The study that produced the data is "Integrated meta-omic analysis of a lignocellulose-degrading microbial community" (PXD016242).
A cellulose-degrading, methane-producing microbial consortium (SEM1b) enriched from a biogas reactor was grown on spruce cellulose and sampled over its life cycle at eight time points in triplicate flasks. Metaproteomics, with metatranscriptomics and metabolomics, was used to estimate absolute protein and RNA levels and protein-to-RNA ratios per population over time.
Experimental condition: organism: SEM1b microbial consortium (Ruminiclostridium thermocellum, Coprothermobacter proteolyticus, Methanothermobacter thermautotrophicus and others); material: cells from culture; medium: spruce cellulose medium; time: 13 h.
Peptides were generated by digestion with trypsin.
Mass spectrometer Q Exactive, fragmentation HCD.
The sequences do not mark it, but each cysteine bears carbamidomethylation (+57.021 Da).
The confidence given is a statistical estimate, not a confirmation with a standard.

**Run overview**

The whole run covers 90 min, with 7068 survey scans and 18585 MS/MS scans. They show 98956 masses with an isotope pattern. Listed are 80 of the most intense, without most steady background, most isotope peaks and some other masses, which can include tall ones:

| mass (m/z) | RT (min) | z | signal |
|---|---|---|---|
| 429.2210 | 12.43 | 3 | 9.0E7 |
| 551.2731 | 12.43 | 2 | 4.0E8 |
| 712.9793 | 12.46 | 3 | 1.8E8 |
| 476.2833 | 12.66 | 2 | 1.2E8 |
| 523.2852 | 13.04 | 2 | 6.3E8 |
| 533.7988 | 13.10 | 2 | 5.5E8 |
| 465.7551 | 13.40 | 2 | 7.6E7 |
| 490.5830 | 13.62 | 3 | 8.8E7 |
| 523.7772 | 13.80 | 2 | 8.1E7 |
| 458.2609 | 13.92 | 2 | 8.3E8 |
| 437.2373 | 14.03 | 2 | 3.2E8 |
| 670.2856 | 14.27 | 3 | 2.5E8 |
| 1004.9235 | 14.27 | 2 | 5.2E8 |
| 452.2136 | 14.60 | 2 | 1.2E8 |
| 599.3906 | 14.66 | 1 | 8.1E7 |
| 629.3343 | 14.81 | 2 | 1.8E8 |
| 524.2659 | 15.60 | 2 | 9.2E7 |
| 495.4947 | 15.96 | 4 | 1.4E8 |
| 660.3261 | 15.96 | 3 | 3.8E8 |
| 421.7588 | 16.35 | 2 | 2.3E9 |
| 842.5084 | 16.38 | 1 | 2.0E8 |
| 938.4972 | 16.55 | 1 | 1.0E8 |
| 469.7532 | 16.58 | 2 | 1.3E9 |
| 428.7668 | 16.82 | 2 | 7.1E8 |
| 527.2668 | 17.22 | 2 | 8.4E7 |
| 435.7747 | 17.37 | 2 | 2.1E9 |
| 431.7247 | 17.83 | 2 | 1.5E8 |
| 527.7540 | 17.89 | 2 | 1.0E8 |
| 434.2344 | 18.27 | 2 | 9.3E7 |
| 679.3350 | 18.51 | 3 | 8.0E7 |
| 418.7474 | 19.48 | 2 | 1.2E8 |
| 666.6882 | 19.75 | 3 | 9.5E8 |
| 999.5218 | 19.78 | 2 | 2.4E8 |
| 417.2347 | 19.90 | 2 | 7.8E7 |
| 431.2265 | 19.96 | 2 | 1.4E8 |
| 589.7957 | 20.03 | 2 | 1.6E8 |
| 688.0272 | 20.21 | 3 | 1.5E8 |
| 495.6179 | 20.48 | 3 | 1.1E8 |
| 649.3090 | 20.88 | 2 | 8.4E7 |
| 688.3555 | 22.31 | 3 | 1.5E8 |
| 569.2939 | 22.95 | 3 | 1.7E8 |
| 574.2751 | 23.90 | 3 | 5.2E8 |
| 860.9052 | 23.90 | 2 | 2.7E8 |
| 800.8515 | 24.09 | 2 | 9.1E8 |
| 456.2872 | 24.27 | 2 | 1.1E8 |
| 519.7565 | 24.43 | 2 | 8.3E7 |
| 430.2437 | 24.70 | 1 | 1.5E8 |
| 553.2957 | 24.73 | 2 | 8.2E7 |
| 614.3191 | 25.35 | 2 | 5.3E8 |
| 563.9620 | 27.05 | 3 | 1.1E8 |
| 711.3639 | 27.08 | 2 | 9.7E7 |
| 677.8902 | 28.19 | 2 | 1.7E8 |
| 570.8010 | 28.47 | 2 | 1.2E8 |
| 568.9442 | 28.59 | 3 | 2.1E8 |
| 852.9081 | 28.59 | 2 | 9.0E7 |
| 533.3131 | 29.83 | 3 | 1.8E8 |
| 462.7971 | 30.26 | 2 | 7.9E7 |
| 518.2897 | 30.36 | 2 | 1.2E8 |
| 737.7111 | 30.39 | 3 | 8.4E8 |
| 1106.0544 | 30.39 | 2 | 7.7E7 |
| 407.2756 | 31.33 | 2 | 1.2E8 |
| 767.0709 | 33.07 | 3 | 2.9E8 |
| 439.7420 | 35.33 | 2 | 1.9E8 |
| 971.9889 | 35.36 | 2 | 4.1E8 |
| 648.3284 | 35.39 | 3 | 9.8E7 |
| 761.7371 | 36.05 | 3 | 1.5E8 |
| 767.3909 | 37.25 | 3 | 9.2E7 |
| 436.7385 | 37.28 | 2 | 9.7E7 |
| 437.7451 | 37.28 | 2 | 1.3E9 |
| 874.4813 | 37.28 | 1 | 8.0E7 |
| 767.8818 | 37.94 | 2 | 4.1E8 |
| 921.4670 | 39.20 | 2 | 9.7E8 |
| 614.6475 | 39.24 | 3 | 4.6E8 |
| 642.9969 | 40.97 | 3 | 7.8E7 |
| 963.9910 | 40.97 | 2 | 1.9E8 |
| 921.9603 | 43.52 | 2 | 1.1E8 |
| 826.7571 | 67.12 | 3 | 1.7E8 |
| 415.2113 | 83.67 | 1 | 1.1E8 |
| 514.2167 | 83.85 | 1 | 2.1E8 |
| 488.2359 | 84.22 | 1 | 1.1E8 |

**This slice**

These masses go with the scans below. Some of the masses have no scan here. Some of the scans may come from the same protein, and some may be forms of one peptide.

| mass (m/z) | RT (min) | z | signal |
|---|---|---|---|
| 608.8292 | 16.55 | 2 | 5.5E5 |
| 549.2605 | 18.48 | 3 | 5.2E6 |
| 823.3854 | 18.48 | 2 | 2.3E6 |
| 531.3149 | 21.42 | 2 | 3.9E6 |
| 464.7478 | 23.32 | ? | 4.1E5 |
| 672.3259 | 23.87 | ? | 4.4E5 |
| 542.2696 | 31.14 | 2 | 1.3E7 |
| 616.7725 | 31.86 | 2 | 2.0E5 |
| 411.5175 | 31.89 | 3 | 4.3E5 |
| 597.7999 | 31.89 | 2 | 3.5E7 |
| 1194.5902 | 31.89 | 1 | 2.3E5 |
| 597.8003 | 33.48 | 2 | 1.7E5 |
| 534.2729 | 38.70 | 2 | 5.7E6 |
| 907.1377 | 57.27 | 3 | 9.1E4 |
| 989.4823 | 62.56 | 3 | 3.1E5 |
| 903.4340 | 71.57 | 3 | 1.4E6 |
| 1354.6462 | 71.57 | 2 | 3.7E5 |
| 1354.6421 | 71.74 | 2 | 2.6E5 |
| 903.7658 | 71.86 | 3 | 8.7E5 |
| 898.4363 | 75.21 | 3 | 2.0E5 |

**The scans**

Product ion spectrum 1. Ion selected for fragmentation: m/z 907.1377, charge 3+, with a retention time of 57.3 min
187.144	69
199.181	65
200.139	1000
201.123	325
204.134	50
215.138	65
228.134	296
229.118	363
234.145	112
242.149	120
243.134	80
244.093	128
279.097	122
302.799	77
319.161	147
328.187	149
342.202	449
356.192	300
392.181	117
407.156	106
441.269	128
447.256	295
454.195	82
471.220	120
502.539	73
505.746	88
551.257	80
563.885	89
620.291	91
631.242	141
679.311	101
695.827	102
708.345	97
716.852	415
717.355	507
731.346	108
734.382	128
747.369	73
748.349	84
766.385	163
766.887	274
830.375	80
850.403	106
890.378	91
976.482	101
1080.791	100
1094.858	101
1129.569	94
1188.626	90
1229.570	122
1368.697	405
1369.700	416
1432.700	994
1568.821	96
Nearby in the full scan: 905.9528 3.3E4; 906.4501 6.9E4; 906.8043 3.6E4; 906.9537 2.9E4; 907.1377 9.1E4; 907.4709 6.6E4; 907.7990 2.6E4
Assignments: 204.13: y2, 319.16: y3, 447.26: y4, 1432.70: y12, 716.85: y12++, 766.39: y13++, 228.13: b2, 356.19: b3, 471.22: b4, 747.37: b6, 1368.70: y12-CH4SO, 708.35: y12-NH3++, 454.20: b4-NH3, 200.14: a2, 201.12: internal LD-CO, 215.14: internal IE-CO, 229.12: internal LD, 242.15: internal LQ, 243.13: internal IE, 244.09: internal QD, 279.10: internal DY, 328.19: internal DIV, 342.20: internal ILD, 392.18: internal DYI, 407.16: internal QDY, 441.27: internal LDIV, 631.24: internal PM[Oxidation]EEQ, 717.36: y12++ isotope, 766.89: y13++ isotope, 1369.70: y12-CH4SO isotope
Best match: NLQDYILDIVVPM[Oxidation]EEQIEIKDGK selected as M+1
Certainty: good

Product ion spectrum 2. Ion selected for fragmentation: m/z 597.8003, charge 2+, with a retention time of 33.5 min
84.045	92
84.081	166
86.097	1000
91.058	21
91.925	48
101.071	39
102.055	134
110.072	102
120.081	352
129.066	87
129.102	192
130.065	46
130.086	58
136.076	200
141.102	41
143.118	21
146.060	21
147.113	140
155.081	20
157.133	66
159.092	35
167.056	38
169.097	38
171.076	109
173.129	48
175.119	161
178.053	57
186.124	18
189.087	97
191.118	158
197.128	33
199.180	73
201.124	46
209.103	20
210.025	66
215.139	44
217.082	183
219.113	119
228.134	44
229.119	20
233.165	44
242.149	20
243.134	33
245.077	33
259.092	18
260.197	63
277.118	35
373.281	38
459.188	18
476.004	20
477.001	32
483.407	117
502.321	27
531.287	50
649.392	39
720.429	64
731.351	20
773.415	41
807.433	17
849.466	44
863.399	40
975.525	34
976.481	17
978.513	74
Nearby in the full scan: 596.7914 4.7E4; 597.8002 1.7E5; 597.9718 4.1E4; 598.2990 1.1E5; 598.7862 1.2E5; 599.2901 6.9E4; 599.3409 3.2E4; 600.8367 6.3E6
Assignments: 147.11: y1, 260.20: y2, 373.28: y3, 502.32: y4, 649.39: y5, 720.43: y6, 849.47: y7, 978.51: y8, 217.08: b2, 129.10: y1-H2O, 130.09: y1-NH3, 189.09: a2, 191.12: internal AF-CO, 215.14: internal EL-CO, 219.11: internal AF, 243.13: internal EL, 245.08: internal DE, 259.09: internal EE, 277.12: internal FE, 84.05: immonium E-H2O, 84.08: immonium K-NH3, 86.10: immonium L/I, 102.06: immonium E, 120.08: immonium F
Best match: TDEEAFELLK
Certainty: firm

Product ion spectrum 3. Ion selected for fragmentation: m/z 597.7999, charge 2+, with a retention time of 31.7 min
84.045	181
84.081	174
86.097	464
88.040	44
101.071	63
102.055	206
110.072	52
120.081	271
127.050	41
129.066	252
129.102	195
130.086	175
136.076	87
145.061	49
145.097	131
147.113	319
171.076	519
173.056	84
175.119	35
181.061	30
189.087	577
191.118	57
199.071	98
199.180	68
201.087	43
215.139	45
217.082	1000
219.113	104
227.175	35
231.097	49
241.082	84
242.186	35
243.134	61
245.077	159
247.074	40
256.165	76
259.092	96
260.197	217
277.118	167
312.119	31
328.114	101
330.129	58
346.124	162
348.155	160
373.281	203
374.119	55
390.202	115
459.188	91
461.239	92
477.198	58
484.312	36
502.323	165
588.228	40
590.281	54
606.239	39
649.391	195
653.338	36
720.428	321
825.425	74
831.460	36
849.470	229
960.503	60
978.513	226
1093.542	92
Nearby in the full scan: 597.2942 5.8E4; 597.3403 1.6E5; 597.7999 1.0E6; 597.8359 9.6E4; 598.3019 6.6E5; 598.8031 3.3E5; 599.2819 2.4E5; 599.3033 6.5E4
The same precursor as scan 2, but 2 min earlier. The peaks in common include that scan's y1, y2, y3, y4, y5, y6, y7 and y8.
Assignments: 147.11: y1, 260.20: y2, 373.28: y3, 502.32: y4, 649.39: y5, 720.43: y6, 849.47: y7, 978.51: y8, 1093.54: y9, 217.08: b2, 346.12: b3, 129.10: y1-H2O, 130.09: y1-NH3, 242.19: y2-H2O, 484.31: y4-H2O, 831.46: y7-H2O, 960.50: y8-H2O, 199.07: b2-H2O, 328.11: b3-H2O, 189.09: a2, 191.12: internal AF-CO, 199.18: internal LL-CO, 201.09: internal EA, 215.14: internal EL-CO, 219.11: internal AF, 227.18: internal LL, 231.10: internal EE-CO, 241.08: internal EE-H2O, 243.13: internal EL, 245.08: internal DE, 259.09: internal EE, 277.12: internal FE, 312.12: internal EEA-H2O, 330.13: internal EEA, 348.16: internal EAF, 374.12: internal DEE, 390.20: internal FEL, 461.24: internal AFEL, 477.20: internal EEAF, 84.05: immonium E-H2O, 84.08: immonium K-NH3, 86.10: immonium L/I, 88.04: immonium D, 102.06: immonium E, 120.08: immonium F
Best match: TDEEAFELLK
Certainty: firm

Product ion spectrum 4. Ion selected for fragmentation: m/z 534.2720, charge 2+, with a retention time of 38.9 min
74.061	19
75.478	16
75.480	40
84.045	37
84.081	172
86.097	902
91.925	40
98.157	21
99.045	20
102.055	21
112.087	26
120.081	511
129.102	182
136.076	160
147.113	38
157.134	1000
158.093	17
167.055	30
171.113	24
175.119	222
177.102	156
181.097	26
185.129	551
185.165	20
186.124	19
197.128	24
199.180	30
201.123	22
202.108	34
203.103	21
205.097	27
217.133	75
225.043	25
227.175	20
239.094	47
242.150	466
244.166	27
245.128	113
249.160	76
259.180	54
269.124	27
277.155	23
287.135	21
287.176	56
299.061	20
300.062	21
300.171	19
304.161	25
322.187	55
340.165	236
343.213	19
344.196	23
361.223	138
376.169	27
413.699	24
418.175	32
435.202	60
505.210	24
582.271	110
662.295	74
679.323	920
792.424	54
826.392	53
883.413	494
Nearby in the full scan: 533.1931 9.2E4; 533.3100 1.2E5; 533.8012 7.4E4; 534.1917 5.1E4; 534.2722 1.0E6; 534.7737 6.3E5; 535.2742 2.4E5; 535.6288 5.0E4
Assignments: 175.12: y1, 304.16: y2, 435.20: y3, 582.27: y4, 679.32: y5, 340.17: y5++, 826.39: y6, 413.70: y6++, 883.41: y7, 185.13: b2, 242.15: b3, 158.09: y1-NH3, 287.14: y2-NH3, 418.18: y3-NH3, 662.30: y5-NH3, 157.13: a2, 171.11: internal LG, 177.10: internal GF-CO, 205.10: internal GF, 217.13: internal FP-CO, 245.13: internal FP, 376.17: internal PFM, 505.21: internal PFME, 84.05: immonium E-H2O, 86.10: immonium L/I, 102.06: immonium E, 112.09: immonium R-NH3, 120.08: immonium F
Best match: ALGFPFMER
Certainty: firm

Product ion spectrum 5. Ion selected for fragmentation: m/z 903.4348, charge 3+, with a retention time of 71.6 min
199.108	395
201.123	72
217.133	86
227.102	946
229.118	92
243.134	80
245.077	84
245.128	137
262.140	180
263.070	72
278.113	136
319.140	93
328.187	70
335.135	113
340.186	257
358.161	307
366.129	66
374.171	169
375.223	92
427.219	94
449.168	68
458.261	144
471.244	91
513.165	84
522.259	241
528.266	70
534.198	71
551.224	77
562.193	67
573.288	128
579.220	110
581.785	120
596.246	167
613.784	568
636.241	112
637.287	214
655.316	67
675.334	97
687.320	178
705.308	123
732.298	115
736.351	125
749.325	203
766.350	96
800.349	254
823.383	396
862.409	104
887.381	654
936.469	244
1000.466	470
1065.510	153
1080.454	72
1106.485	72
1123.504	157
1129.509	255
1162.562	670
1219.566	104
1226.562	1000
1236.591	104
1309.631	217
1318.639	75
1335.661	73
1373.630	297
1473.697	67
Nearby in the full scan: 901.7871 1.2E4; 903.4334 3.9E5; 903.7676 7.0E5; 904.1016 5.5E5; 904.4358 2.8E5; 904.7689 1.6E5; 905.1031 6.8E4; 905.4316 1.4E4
Assignments: 262.14: y2, 375.22: y3, 522.26: y4, 637.29: y5, 800.35: y6, 887.38: y7, 1000.47: y8, 1129.51: y9, 1226.56: y10, 613.78: y10++, 1373.63: y11, 687.32: y11++, 335.14: b3, 596.25: b5, 766.35: b7, 1123.50: b10, 1236.59: b11, 1335.66: b12, 458.26: y4-CH4SO, 573.29: y5-CH4SO, 736.35: y6-CH4SO, 823.38: y7-CH4SO, 936.47: y8-CH4SO, 1065.51: y9-CH4SO, 1162.56: y10-CH4SO, 581.79: y10-CH4SO++, 1309.63: y11-CH4SO, 655.32: y11-CH4SO++, 579.22: b5-NH3, 636.24: b6-NH3, 749.33: b7-NH3, 862.41: b8-NH3, 1106.49: b10-NH3, 1219.57: b11-NH3, 1318.64: b12-NH3, 199.11: internal PE-CO, 201.12: internal IS, 217.13: internal FP-CO, 227.10: internal PE, 229.12: internal DL, 243.13: internal LE, 245.08: internal ED, 245.13: internal FP, 263.07: internal DM[Oxidation], 278.11: internal NY, 319.14: internal NFG, 328.19: internal DLV, 340.19: internal PEI, 358.16: internal LED, 366.13: internal SYD, 374.17: internal FPE, 427.22: internal PEIS, 471.24: internal LLED, 513.17: internal SYDM[Oxidation], 705.31: internal PEISYD
Best match: GNYNFGLLEDLVFPEISYDM[Oxidation]IDK
Certainty: firm

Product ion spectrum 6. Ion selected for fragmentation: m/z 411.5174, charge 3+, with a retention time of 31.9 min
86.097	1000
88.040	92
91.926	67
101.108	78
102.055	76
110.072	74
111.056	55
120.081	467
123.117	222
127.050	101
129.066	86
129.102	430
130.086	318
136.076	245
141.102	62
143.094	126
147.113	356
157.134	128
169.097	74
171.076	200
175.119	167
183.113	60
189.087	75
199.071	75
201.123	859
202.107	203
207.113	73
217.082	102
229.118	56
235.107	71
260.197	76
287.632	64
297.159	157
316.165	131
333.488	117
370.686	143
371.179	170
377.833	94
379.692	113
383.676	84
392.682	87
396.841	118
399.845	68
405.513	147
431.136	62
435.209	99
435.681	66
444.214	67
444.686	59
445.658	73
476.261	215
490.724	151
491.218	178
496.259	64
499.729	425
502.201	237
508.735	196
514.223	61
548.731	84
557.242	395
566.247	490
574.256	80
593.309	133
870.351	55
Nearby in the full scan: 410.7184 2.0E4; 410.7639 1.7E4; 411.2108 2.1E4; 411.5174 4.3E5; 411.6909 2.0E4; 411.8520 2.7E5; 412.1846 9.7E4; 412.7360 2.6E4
Against scan 2, this peptide measures about 37.94 Da heavier. Shared peaks include that scan's b2, y1 and y2.
Assignments: 147.11: y1, 260.20: y2, 379.69: y6++, 444.21: y7++, 508.74: y8++, 566.25: y9++, 377.83: y9+++, 217.08: b2, 129.10: y1-H2O, 130.09: y1-NH3, 370.69: y6-H2O++, 371.18: y6-NH3++, 435.21: y7-H2O++, 499.73: y8-H2O++, 557.24: y9-H2O++, 199.07: b2-H2O, 189.09: a2, 405.51: precursor-H2O+++, 86.10: immonium L/I, 88.04: immonium D, 101.11: immonium K, 102.06: immonium E, 120.08: immonium F
Best match: TDEEAFELLK plus a calcium ion in place of two protons (+37.947 Da), site not determined
Certainty: good

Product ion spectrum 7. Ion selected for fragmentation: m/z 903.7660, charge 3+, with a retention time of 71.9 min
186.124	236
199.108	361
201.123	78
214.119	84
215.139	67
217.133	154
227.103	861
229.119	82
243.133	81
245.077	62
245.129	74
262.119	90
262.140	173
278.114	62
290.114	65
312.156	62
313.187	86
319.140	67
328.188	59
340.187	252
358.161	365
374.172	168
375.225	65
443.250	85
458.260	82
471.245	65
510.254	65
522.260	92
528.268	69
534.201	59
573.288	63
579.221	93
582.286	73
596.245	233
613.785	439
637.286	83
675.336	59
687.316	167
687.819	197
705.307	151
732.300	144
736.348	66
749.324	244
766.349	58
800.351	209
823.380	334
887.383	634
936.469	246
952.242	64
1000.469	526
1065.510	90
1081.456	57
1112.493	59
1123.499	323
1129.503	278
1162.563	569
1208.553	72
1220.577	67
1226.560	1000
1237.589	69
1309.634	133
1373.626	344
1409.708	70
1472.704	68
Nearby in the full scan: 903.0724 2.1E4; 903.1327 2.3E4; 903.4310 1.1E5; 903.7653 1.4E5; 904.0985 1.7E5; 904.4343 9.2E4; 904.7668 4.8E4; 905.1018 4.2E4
Assignments: 262.14: y2, 375.23: y3, 522.26: y4, 637.29: y5, 800.35: y6, 887.38: y7, 1000.47: y8, 1129.50: y9, 1226.56: y10, 613.79: y10++, 1373.63: y11, 687.32: y11++, 1472.70: y12, 596.25: b5, 766.35: b7, 1123.50: b10, 458.26: y4-CH4SO, 573.29: y5-CH4SO, 736.35: y6-CH4SO, 823.38: y7-CH4SO, 936.47: y8-CH4SO, 1065.51: y9-CH4SO, 1112.49: y9-NH3, 1162.56: y10-CH4SO, 1208.55: y10-H2O, 1309.63: y11-CH4SO, 579.22: b5-NH3, 749.32: b7-NH3, 199.11: internal PE-CO, 201.12: internal IS, 215.14: internal LE-CO, 217.13: internal FP-CO, 227.10: internal PE, 229.12: internal DL, 243.13: internal LE, 245.08: internal ED, 245.13: internal FP, 262.12: internal NF, 278.11: internal NY, 319.14: internal NFG, 328.19: internal DLV, 340.19: internal PEI, 358.16: internal LED, 374.17: internal FPE, 471.25: internal LLED, 705.31: internal PEISYD, 687.82: y11++ isotope
Best match: GNYNFGLLEDLVFPEISYDM[Oxidation]IDK selected as M+1
Certainty: firm

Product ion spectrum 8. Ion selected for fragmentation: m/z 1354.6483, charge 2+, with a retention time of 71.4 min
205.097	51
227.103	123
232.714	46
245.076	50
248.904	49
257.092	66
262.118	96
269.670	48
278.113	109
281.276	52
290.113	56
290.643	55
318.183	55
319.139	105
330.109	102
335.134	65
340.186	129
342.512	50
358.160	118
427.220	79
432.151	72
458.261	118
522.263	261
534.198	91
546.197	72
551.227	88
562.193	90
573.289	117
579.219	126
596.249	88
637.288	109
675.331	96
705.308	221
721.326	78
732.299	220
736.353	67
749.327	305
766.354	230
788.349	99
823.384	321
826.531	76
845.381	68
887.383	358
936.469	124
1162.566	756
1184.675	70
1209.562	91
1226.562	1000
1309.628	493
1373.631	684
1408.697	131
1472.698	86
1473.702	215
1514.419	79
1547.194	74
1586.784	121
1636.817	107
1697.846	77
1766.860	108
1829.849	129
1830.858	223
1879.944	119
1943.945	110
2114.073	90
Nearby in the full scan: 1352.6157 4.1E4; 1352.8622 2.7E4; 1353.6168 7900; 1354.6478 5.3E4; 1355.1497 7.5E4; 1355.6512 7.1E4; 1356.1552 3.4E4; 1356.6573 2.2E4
Same neutral mass as scan 5, in a different charge state and at about the same time. Recurring here: that scan's b3, b5, b7, y4, y5, y7, y10 and y11.
Assignments: 522.26: y4, 637.29: y5, 887.38: y7, 1226.56: y10, 1373.63: y11, 1472.70: y12, 1829.85: y15, 335.13: b3, 596.25: b5, 766.35: b7, 458.26: y4-CH4SO, 573.29: y5-CH4SO, 736.35: y6-CH4SO, 823.38: y7-CH4SO, 936.47: y8-CH4SO, 1162.57: y10-CH4SO, 1309.63: y11-CH4SO, 1408.70: y12-CH4SO, 1636.82: y14-CH4SO, 432.15: b4-NH3, 579.22: b5-NH3, 749.33: b7-NH3, 318.18: internal FGL, 319.14: internal NFG, 340.19: internal PEI, 358.16: internal LED, 427.22: internal PEIS, 705.31: internal PEISYD, 1830.86: y15 isotope
Best match: GNYNFGLLEDLVFPEISYDM[Oxidation]IDK
Certainty: good

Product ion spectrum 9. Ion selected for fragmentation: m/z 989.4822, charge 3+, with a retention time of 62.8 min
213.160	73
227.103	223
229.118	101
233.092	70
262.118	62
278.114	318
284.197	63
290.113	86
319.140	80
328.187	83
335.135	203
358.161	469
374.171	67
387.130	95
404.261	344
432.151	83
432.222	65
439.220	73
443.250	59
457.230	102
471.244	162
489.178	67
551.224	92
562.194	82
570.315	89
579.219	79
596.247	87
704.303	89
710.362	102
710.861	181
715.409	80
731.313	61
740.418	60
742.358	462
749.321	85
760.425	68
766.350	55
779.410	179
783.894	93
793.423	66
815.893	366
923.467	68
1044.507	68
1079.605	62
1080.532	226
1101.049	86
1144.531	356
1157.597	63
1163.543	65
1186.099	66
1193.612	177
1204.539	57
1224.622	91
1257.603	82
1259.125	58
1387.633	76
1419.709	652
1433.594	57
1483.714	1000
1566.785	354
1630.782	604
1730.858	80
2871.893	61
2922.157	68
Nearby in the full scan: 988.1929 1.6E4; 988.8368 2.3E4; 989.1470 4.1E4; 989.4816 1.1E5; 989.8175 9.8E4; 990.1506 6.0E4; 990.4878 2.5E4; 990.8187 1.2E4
Assignments: 404.26: y3, 779.41: y6, 1144.53: y9, 1257.60: y10, 1483.71: y12, 742.36: y12++, 1630.78: y13, 815.89: y13++, 1259.13: y21++, 335.14: b3, 596.25: b5, 766.35: b7, 715.41: y6-CH4SO, 1080.53: y9-CH4SO, 1193.61: y10-CH4SO, 1419.71: y12-CH4SO, 710.36: y12-CH4SO++, 1566.79: y13-CH4SO, 783.89: y13-CH4SO++, 432.15: b4-NH3, 579.22: b5-NH3, 749.32: b7-NH3, 1387.63: b24-NH3++, 213.16: internal LV, 227.10: internal PE, 229.12: internal DL, 262.12: internal NF, 278.11: internal NY, 284.20: internal GLL, 319.14: internal NFG, 328.19: internal DLV, 358.16: internal LED, 374.17: internal FPE, 432.22: internal NFGL, 457.23: internal EDLV, 471.24: internal LLED, 710.86: y12-CH4SO++ isotope
Best match: GNYNFGLLEDLVFPEISYDM[Oxidation]IDKTR selected as M+1
Certainty: good

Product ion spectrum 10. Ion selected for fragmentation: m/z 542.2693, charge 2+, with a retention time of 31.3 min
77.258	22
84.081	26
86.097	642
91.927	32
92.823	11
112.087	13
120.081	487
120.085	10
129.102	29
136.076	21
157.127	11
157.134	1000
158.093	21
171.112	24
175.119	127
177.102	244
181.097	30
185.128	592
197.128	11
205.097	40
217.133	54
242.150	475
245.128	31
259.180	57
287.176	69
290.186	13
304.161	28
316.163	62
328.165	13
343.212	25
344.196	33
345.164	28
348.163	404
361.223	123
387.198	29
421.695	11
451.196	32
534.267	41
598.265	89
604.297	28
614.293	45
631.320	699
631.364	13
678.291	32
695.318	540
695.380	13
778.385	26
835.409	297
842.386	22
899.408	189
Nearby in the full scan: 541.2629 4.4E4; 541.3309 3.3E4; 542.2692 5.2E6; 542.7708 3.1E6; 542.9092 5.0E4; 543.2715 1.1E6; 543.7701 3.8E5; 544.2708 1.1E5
Relative to scan 4, this peptide measures about 15.99 Da heavier. The peaks in common include scan 4's b2, b3, y1 and y2. Shifted by that mass, divided by the ion's charge: scan 4's y3 to 451.20, y4 to 598.27, y5 to 695.32, y5++ to 348.16, y6 to 842.39.
Assignments: 175.12: y1, 304.16: y2, 451.20: y3, 598.27: y4, 695.32: y5, 348.16: y5++, 842.39: y6, 421.70: y6++, 899.41: y7, 185.13: b2, 242.15: b3, 158.09: y1-NH3, 387.20: y3-CH4SO, 534.27: y4-CH4SO, 631.32: y5-CH4SO, 678.29: y5-NH3, 316.16: y5-CH4SO++, 778.39: y6-CH4SO, 835.41: y7-CH4SO, 157.13: a2, 171.11: internal LG, 177.10: internal GF-CO, 205.10: internal GF, 217.13: internal FP-CO, 245.13: internal FP, 86.10: immonium L/I, 112.09: immonium R-NH3, 120.08: immonium F
Best match: ALGFPFM[Oxidation]ER
Certainty: firm

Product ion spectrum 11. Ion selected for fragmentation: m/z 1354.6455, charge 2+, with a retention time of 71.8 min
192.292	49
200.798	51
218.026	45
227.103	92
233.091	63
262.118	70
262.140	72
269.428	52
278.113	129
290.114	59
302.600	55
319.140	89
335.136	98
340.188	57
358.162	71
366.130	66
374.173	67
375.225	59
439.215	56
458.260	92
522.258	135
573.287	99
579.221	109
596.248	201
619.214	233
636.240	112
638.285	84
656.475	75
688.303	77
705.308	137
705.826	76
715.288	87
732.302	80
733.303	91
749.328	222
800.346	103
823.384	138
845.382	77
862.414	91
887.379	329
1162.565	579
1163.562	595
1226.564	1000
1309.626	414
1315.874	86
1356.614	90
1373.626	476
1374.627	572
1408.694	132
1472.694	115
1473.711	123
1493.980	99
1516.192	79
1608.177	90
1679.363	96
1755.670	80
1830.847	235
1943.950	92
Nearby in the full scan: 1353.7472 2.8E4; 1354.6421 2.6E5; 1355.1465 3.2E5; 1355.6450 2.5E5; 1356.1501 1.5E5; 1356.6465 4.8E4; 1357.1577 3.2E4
The same precursor as scan 8 and at about the same time. Recurring here: scan 8's b3, b5, y4, y7, y10, y11 and y12.
Assignments: 262.14: y2, 375.23: y3, 522.26: y4, 800.35: y6, 887.38: y7, 1226.56: y10, 1373.63: y11, 1472.69: y12, 335.14: b3, 596.25: b5, 458.26: y4-CH4SO, 573.29: y5-CH4SO, 823.38: y7-CH4SO, 1162.57: y10-CH4SO, 1309.63: y11-CH4SO, 1356.61: y11-NH3, 1408.69: y12-CH4SO, 579.22: b5-NH3, 636.24: b6-NH3, 749.33: b7-NH3, 862.41: b8-NH3, 319.14: internal NFG, 340.19: internal PEI, 358.16: internal LED, 366.13: internal SYD, 374.17: internal FPE, 705.31: internal PEISYD, 1163.56: y10-CH4SO isotope, 1374.63: y11 isotope
Best match: GNYNFGLLEDLVFPEISYDM[Oxidation]IDK
Certainty: good

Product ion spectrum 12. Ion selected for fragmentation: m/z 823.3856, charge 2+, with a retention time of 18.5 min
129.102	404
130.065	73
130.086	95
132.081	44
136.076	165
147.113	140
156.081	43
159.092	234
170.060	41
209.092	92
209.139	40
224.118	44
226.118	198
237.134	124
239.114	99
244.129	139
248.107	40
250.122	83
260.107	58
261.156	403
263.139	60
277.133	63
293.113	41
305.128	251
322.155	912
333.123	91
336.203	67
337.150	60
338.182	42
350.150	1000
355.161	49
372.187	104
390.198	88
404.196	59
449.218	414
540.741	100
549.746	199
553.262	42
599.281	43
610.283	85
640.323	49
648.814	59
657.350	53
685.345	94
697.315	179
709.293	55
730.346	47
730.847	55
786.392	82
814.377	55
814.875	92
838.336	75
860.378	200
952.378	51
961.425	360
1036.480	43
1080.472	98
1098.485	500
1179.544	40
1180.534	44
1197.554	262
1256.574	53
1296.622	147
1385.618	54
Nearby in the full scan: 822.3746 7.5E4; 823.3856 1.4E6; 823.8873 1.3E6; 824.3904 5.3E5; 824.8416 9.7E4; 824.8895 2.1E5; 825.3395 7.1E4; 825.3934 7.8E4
Assignments: 147.11: y1, 261.16: y2, 390.20: y3, 553.26: y4, 610.28: y5, 697.32: y6, 860.38: y7, 961.43: y8, 1098.49: y9, 549.75: y9++, 1197.55: y10, 599.28: y10++, 1296.62: y11, 648.81: y11++, 730.35: y12++, 350.15: b2, 449.22: b3, 685.35: b5, 786.39: b6, 1036.48: b8, 1256.57: b10, 1385.62: b11, 129.10: y1-H2O, 130.09: y1-NH3, 244.13: y2-NH3, 372.19: y3-H2O, 1080.47: y9-H2O, 540.74: y9-H2O++, 1179.54: y10-H2O, 1180.53: y10-NH3, 322.16: a2, 657.35: a5, 814.38: precursor-H2O++, 814.88: precursor-NH3++, 209.14: internal VH-CO, 237.13: internal VH, 239.11: internal HT, 263.14: internal YV, 293.11: internal YE, 336.20: internal VVH, 338.18: internal VHT, 136.08: immonium Y, 159.09: immonium W, 730.85: y12++ isotope
Best match: WYVVHTYSGYENK
Certainty: firm

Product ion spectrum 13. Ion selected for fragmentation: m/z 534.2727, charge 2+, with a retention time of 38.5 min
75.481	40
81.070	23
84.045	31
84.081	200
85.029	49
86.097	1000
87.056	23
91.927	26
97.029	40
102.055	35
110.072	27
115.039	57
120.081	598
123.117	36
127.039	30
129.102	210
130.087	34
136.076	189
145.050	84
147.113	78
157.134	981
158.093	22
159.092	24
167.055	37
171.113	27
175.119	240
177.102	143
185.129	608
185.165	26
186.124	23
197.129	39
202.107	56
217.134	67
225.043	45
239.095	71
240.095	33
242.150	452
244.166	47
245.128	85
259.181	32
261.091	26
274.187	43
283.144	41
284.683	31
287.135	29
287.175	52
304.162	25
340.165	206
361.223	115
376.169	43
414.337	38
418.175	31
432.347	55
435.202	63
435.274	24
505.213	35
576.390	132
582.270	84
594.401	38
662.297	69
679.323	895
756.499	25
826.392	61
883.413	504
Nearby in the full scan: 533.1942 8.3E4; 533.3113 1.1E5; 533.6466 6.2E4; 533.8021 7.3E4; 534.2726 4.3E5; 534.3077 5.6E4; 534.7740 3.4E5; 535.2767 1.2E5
Same precursor as scan 4 and at about the same time. Shared peaks include that scan's y1, y2, y3, y4, y5, y5++, y6 and y7.
Assignments: 175.12: y1, 304.16: y2, 435.20: y3, 582.27: y4, 679.32: y5, 340.17: y5++, 826.39: y6, 883.41: y7, 185.13: b2, 242.15: b3, 158.09: y1-NH3, 287.14: y2-NH3, 418.18: y3-NH3, 662.30: y5-NH3, 157.13: a2, 171.11: internal LG, 217.13: internal FP-CO, 245.13: internal FP, 261.09: internal ME, 376.17: internal PFM, 505.21: internal PFME, 84.05: immonium E-H2O, 86.10: immonium L/I, 102.06: immonium E, 120.08: immonium F
Best match: ALGFPFMER
Certainty: firm

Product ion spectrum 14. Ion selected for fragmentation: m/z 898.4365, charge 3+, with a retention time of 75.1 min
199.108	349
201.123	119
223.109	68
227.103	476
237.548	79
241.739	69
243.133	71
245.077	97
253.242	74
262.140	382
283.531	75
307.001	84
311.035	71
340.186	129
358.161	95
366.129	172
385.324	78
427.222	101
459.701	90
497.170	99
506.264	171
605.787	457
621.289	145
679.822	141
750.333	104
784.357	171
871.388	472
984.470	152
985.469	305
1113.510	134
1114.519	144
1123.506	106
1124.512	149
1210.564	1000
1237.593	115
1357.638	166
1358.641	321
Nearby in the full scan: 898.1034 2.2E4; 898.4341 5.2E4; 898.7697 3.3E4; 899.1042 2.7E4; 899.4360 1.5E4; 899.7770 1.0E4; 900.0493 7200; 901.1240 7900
Assignments: 262.14: y2, 506.26: y4, 621.29: y5, 784.36: y6, 871.39: y7, 984.47: y8, 1113.51: y9, 1210.56: y10, 605.79: y10++, 1357.64: y11, 1123.51: b10, 199.11: internal PE-CO, 201.12: internal IS, 227.10: internal PE, 243.13: internal LE, 245.08: internal ED, 340.19: internal PEI, 358.16: internal LED, 366.13: internal SYD, 427.22: internal PEIS, 497.17: internal SYDM, 985.47: y8 isotope, 1114.52: y9 isotope, 1124.51: b10 isotope, 1358.64: y11 isotope
Best match: GNYNFGLLEDLVFPEISYDMIDK selected as M+1
Certainty: good

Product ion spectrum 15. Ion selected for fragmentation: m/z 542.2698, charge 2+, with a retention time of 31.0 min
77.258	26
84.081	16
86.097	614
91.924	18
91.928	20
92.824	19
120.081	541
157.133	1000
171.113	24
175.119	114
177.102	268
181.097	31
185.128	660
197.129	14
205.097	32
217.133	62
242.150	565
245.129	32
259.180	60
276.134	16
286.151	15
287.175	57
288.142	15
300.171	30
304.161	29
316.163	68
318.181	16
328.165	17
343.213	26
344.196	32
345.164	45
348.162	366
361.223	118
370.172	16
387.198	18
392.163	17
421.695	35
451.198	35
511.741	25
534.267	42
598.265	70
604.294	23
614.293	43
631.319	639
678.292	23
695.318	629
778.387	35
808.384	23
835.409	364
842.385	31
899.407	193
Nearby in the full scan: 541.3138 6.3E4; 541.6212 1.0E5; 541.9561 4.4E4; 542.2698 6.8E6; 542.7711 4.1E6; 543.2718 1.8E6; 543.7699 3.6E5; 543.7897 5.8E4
The same precursor as scan 10 and at about the same time. Shared peaks include scan 10's y2, y3, y4, y5, y5++, y6, y6++ and y7.
Assignments: 175.12: y1, 304.16: y2, 451.20: y3, 598.27: y4, 695.32: y5, 348.16: y5++, 842.39: y6, 421.70: y6++, 899.41: y7, 185.13: b2, 242.15: b3, 286.15: y2-H2O, 387.20: y3-CH4SO, 534.27: y4-CH4SO, 631.32: y5-CH4SO, 678.29: y5-NH3, 316.16: y5-CH4SO++, 778.39: y6-CH4SO, 835.41: y7-CH4SO, 157.13: a2, 171.11: internal LG, 177.10: internal GF-CO, 205.10: internal GF, 217.13: internal FP-CO, 245.13: internal FP, 318.18: internal LGF, 392.16: internal PFM[Oxidation], 86.10: immonium L/I, 120.08: immonium F
Best match: ALGFPFM[Oxidation]ER
Certainty: firm

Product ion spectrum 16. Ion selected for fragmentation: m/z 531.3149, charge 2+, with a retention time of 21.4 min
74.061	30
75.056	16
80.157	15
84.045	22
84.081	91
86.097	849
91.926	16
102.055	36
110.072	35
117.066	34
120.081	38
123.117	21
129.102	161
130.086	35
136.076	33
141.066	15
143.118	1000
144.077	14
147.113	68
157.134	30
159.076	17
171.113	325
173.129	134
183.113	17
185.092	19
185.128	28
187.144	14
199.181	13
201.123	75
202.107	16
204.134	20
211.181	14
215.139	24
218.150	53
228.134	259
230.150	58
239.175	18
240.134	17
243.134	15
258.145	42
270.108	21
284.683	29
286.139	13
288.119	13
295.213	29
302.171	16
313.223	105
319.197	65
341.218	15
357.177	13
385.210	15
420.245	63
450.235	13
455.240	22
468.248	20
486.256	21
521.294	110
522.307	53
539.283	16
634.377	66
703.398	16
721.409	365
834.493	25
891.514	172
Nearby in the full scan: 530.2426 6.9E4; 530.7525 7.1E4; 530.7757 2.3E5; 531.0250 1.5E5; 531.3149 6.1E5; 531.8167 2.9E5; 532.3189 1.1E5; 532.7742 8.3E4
Assignments: 147.11: y1, 218.15: y2, 319.20: y3, 420.25: y4, 521.29: y5, 634.38: y6, 721.41: y7, 834.49: y8, 891.51: y9, 171.11: b2, 228.13: b3, 341.22: b4, 129.10: y1-H2O, 130.09: y1-NH3, 201.12: y2-NH3, 302.17: y3-NH3, 703.40: y7-H2O, 143.12: a2, 313.22: a4, 522.31: precursor-H2O++, 187.14: internal IT-CO, 215.14: internal IT, 240.13: internal GIS-H2O, 258.15: internal GIS, 74.06: immonium T, 84.08: immonium K-NH3, 86.10: immonium L/I
Best match: GLGISITTTAK
Certainty: firm

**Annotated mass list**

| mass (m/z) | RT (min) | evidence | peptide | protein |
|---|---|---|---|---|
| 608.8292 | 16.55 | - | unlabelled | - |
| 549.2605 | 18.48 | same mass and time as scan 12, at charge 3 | WYVVHTYSGYENK | nusG |
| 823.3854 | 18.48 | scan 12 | WYVVHTYSGYENK | nusG |
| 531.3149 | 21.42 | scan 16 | GLGISITTTAK | rplE |
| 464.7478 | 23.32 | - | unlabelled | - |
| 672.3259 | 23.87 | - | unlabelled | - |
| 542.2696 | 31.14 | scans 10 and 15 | ALGFPFM[Oxidation]ER | rplE |
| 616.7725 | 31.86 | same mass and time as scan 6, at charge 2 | TDEEAFELLK, carrying a calcium ion in place of two protons (+37.947 Da) at an undetermined site | rplE |
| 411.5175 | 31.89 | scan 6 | TDEEAFELLK plus a calcium ion in place of two protons (+37.947 Da), site not determined | rplE |
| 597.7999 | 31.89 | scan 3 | TDEEAFELLK | rplE |
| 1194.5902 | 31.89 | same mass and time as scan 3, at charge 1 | TDEEAFELLK | rplE |
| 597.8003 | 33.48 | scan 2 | TDEEAFELLK | rplE |
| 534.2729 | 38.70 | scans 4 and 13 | ALGFPFMER | rplE |
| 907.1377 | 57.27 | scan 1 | NLQDYILDIVVPM[Oxidation]EEQIEIKDGK selected as M+1 | nusG |
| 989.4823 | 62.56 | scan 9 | GNYNFGLLEDLVFPEISYDM[Oxidation]IDKTR selected as M+1 | rplE |
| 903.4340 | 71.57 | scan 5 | GNYNFGLLEDLVFPEISYDM[Oxidation]IDK | rplE |
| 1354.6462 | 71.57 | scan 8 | GNYNFGLLEDLVFPEISYDM[Oxidation]IDK | rplE |
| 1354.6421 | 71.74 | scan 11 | GNYNFGLLEDLVFPEISYDM[Oxidation]IDK | rplE |
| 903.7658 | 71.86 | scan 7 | GNYNFGLLEDLVFPEISYDM[Oxidation]IDK selected as M+1 | rplE |
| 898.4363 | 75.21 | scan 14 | GNYNFGLLEDLVFPEISYDMIDK selected as M+1 | rplE |

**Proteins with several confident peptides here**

- Scans 1 and 12: 2 peptides of Transcription termination/antitermination protein NusG (nusG, A3DIY9, Acetivibrio thermocellus). These scans cover residues 12-24 and 37-59 of its 177 residues.
- Scans 2, 3, 4, 5, 6, 7, 8, 9, 10, 11, 13, 14, 15 and 16: 5 peptides of Large ribosomal subunit protein uL5 (rplE, B5Y976, Coprothermobacter proteolyticus). These scans cover residues 125-179 of its 179 residues.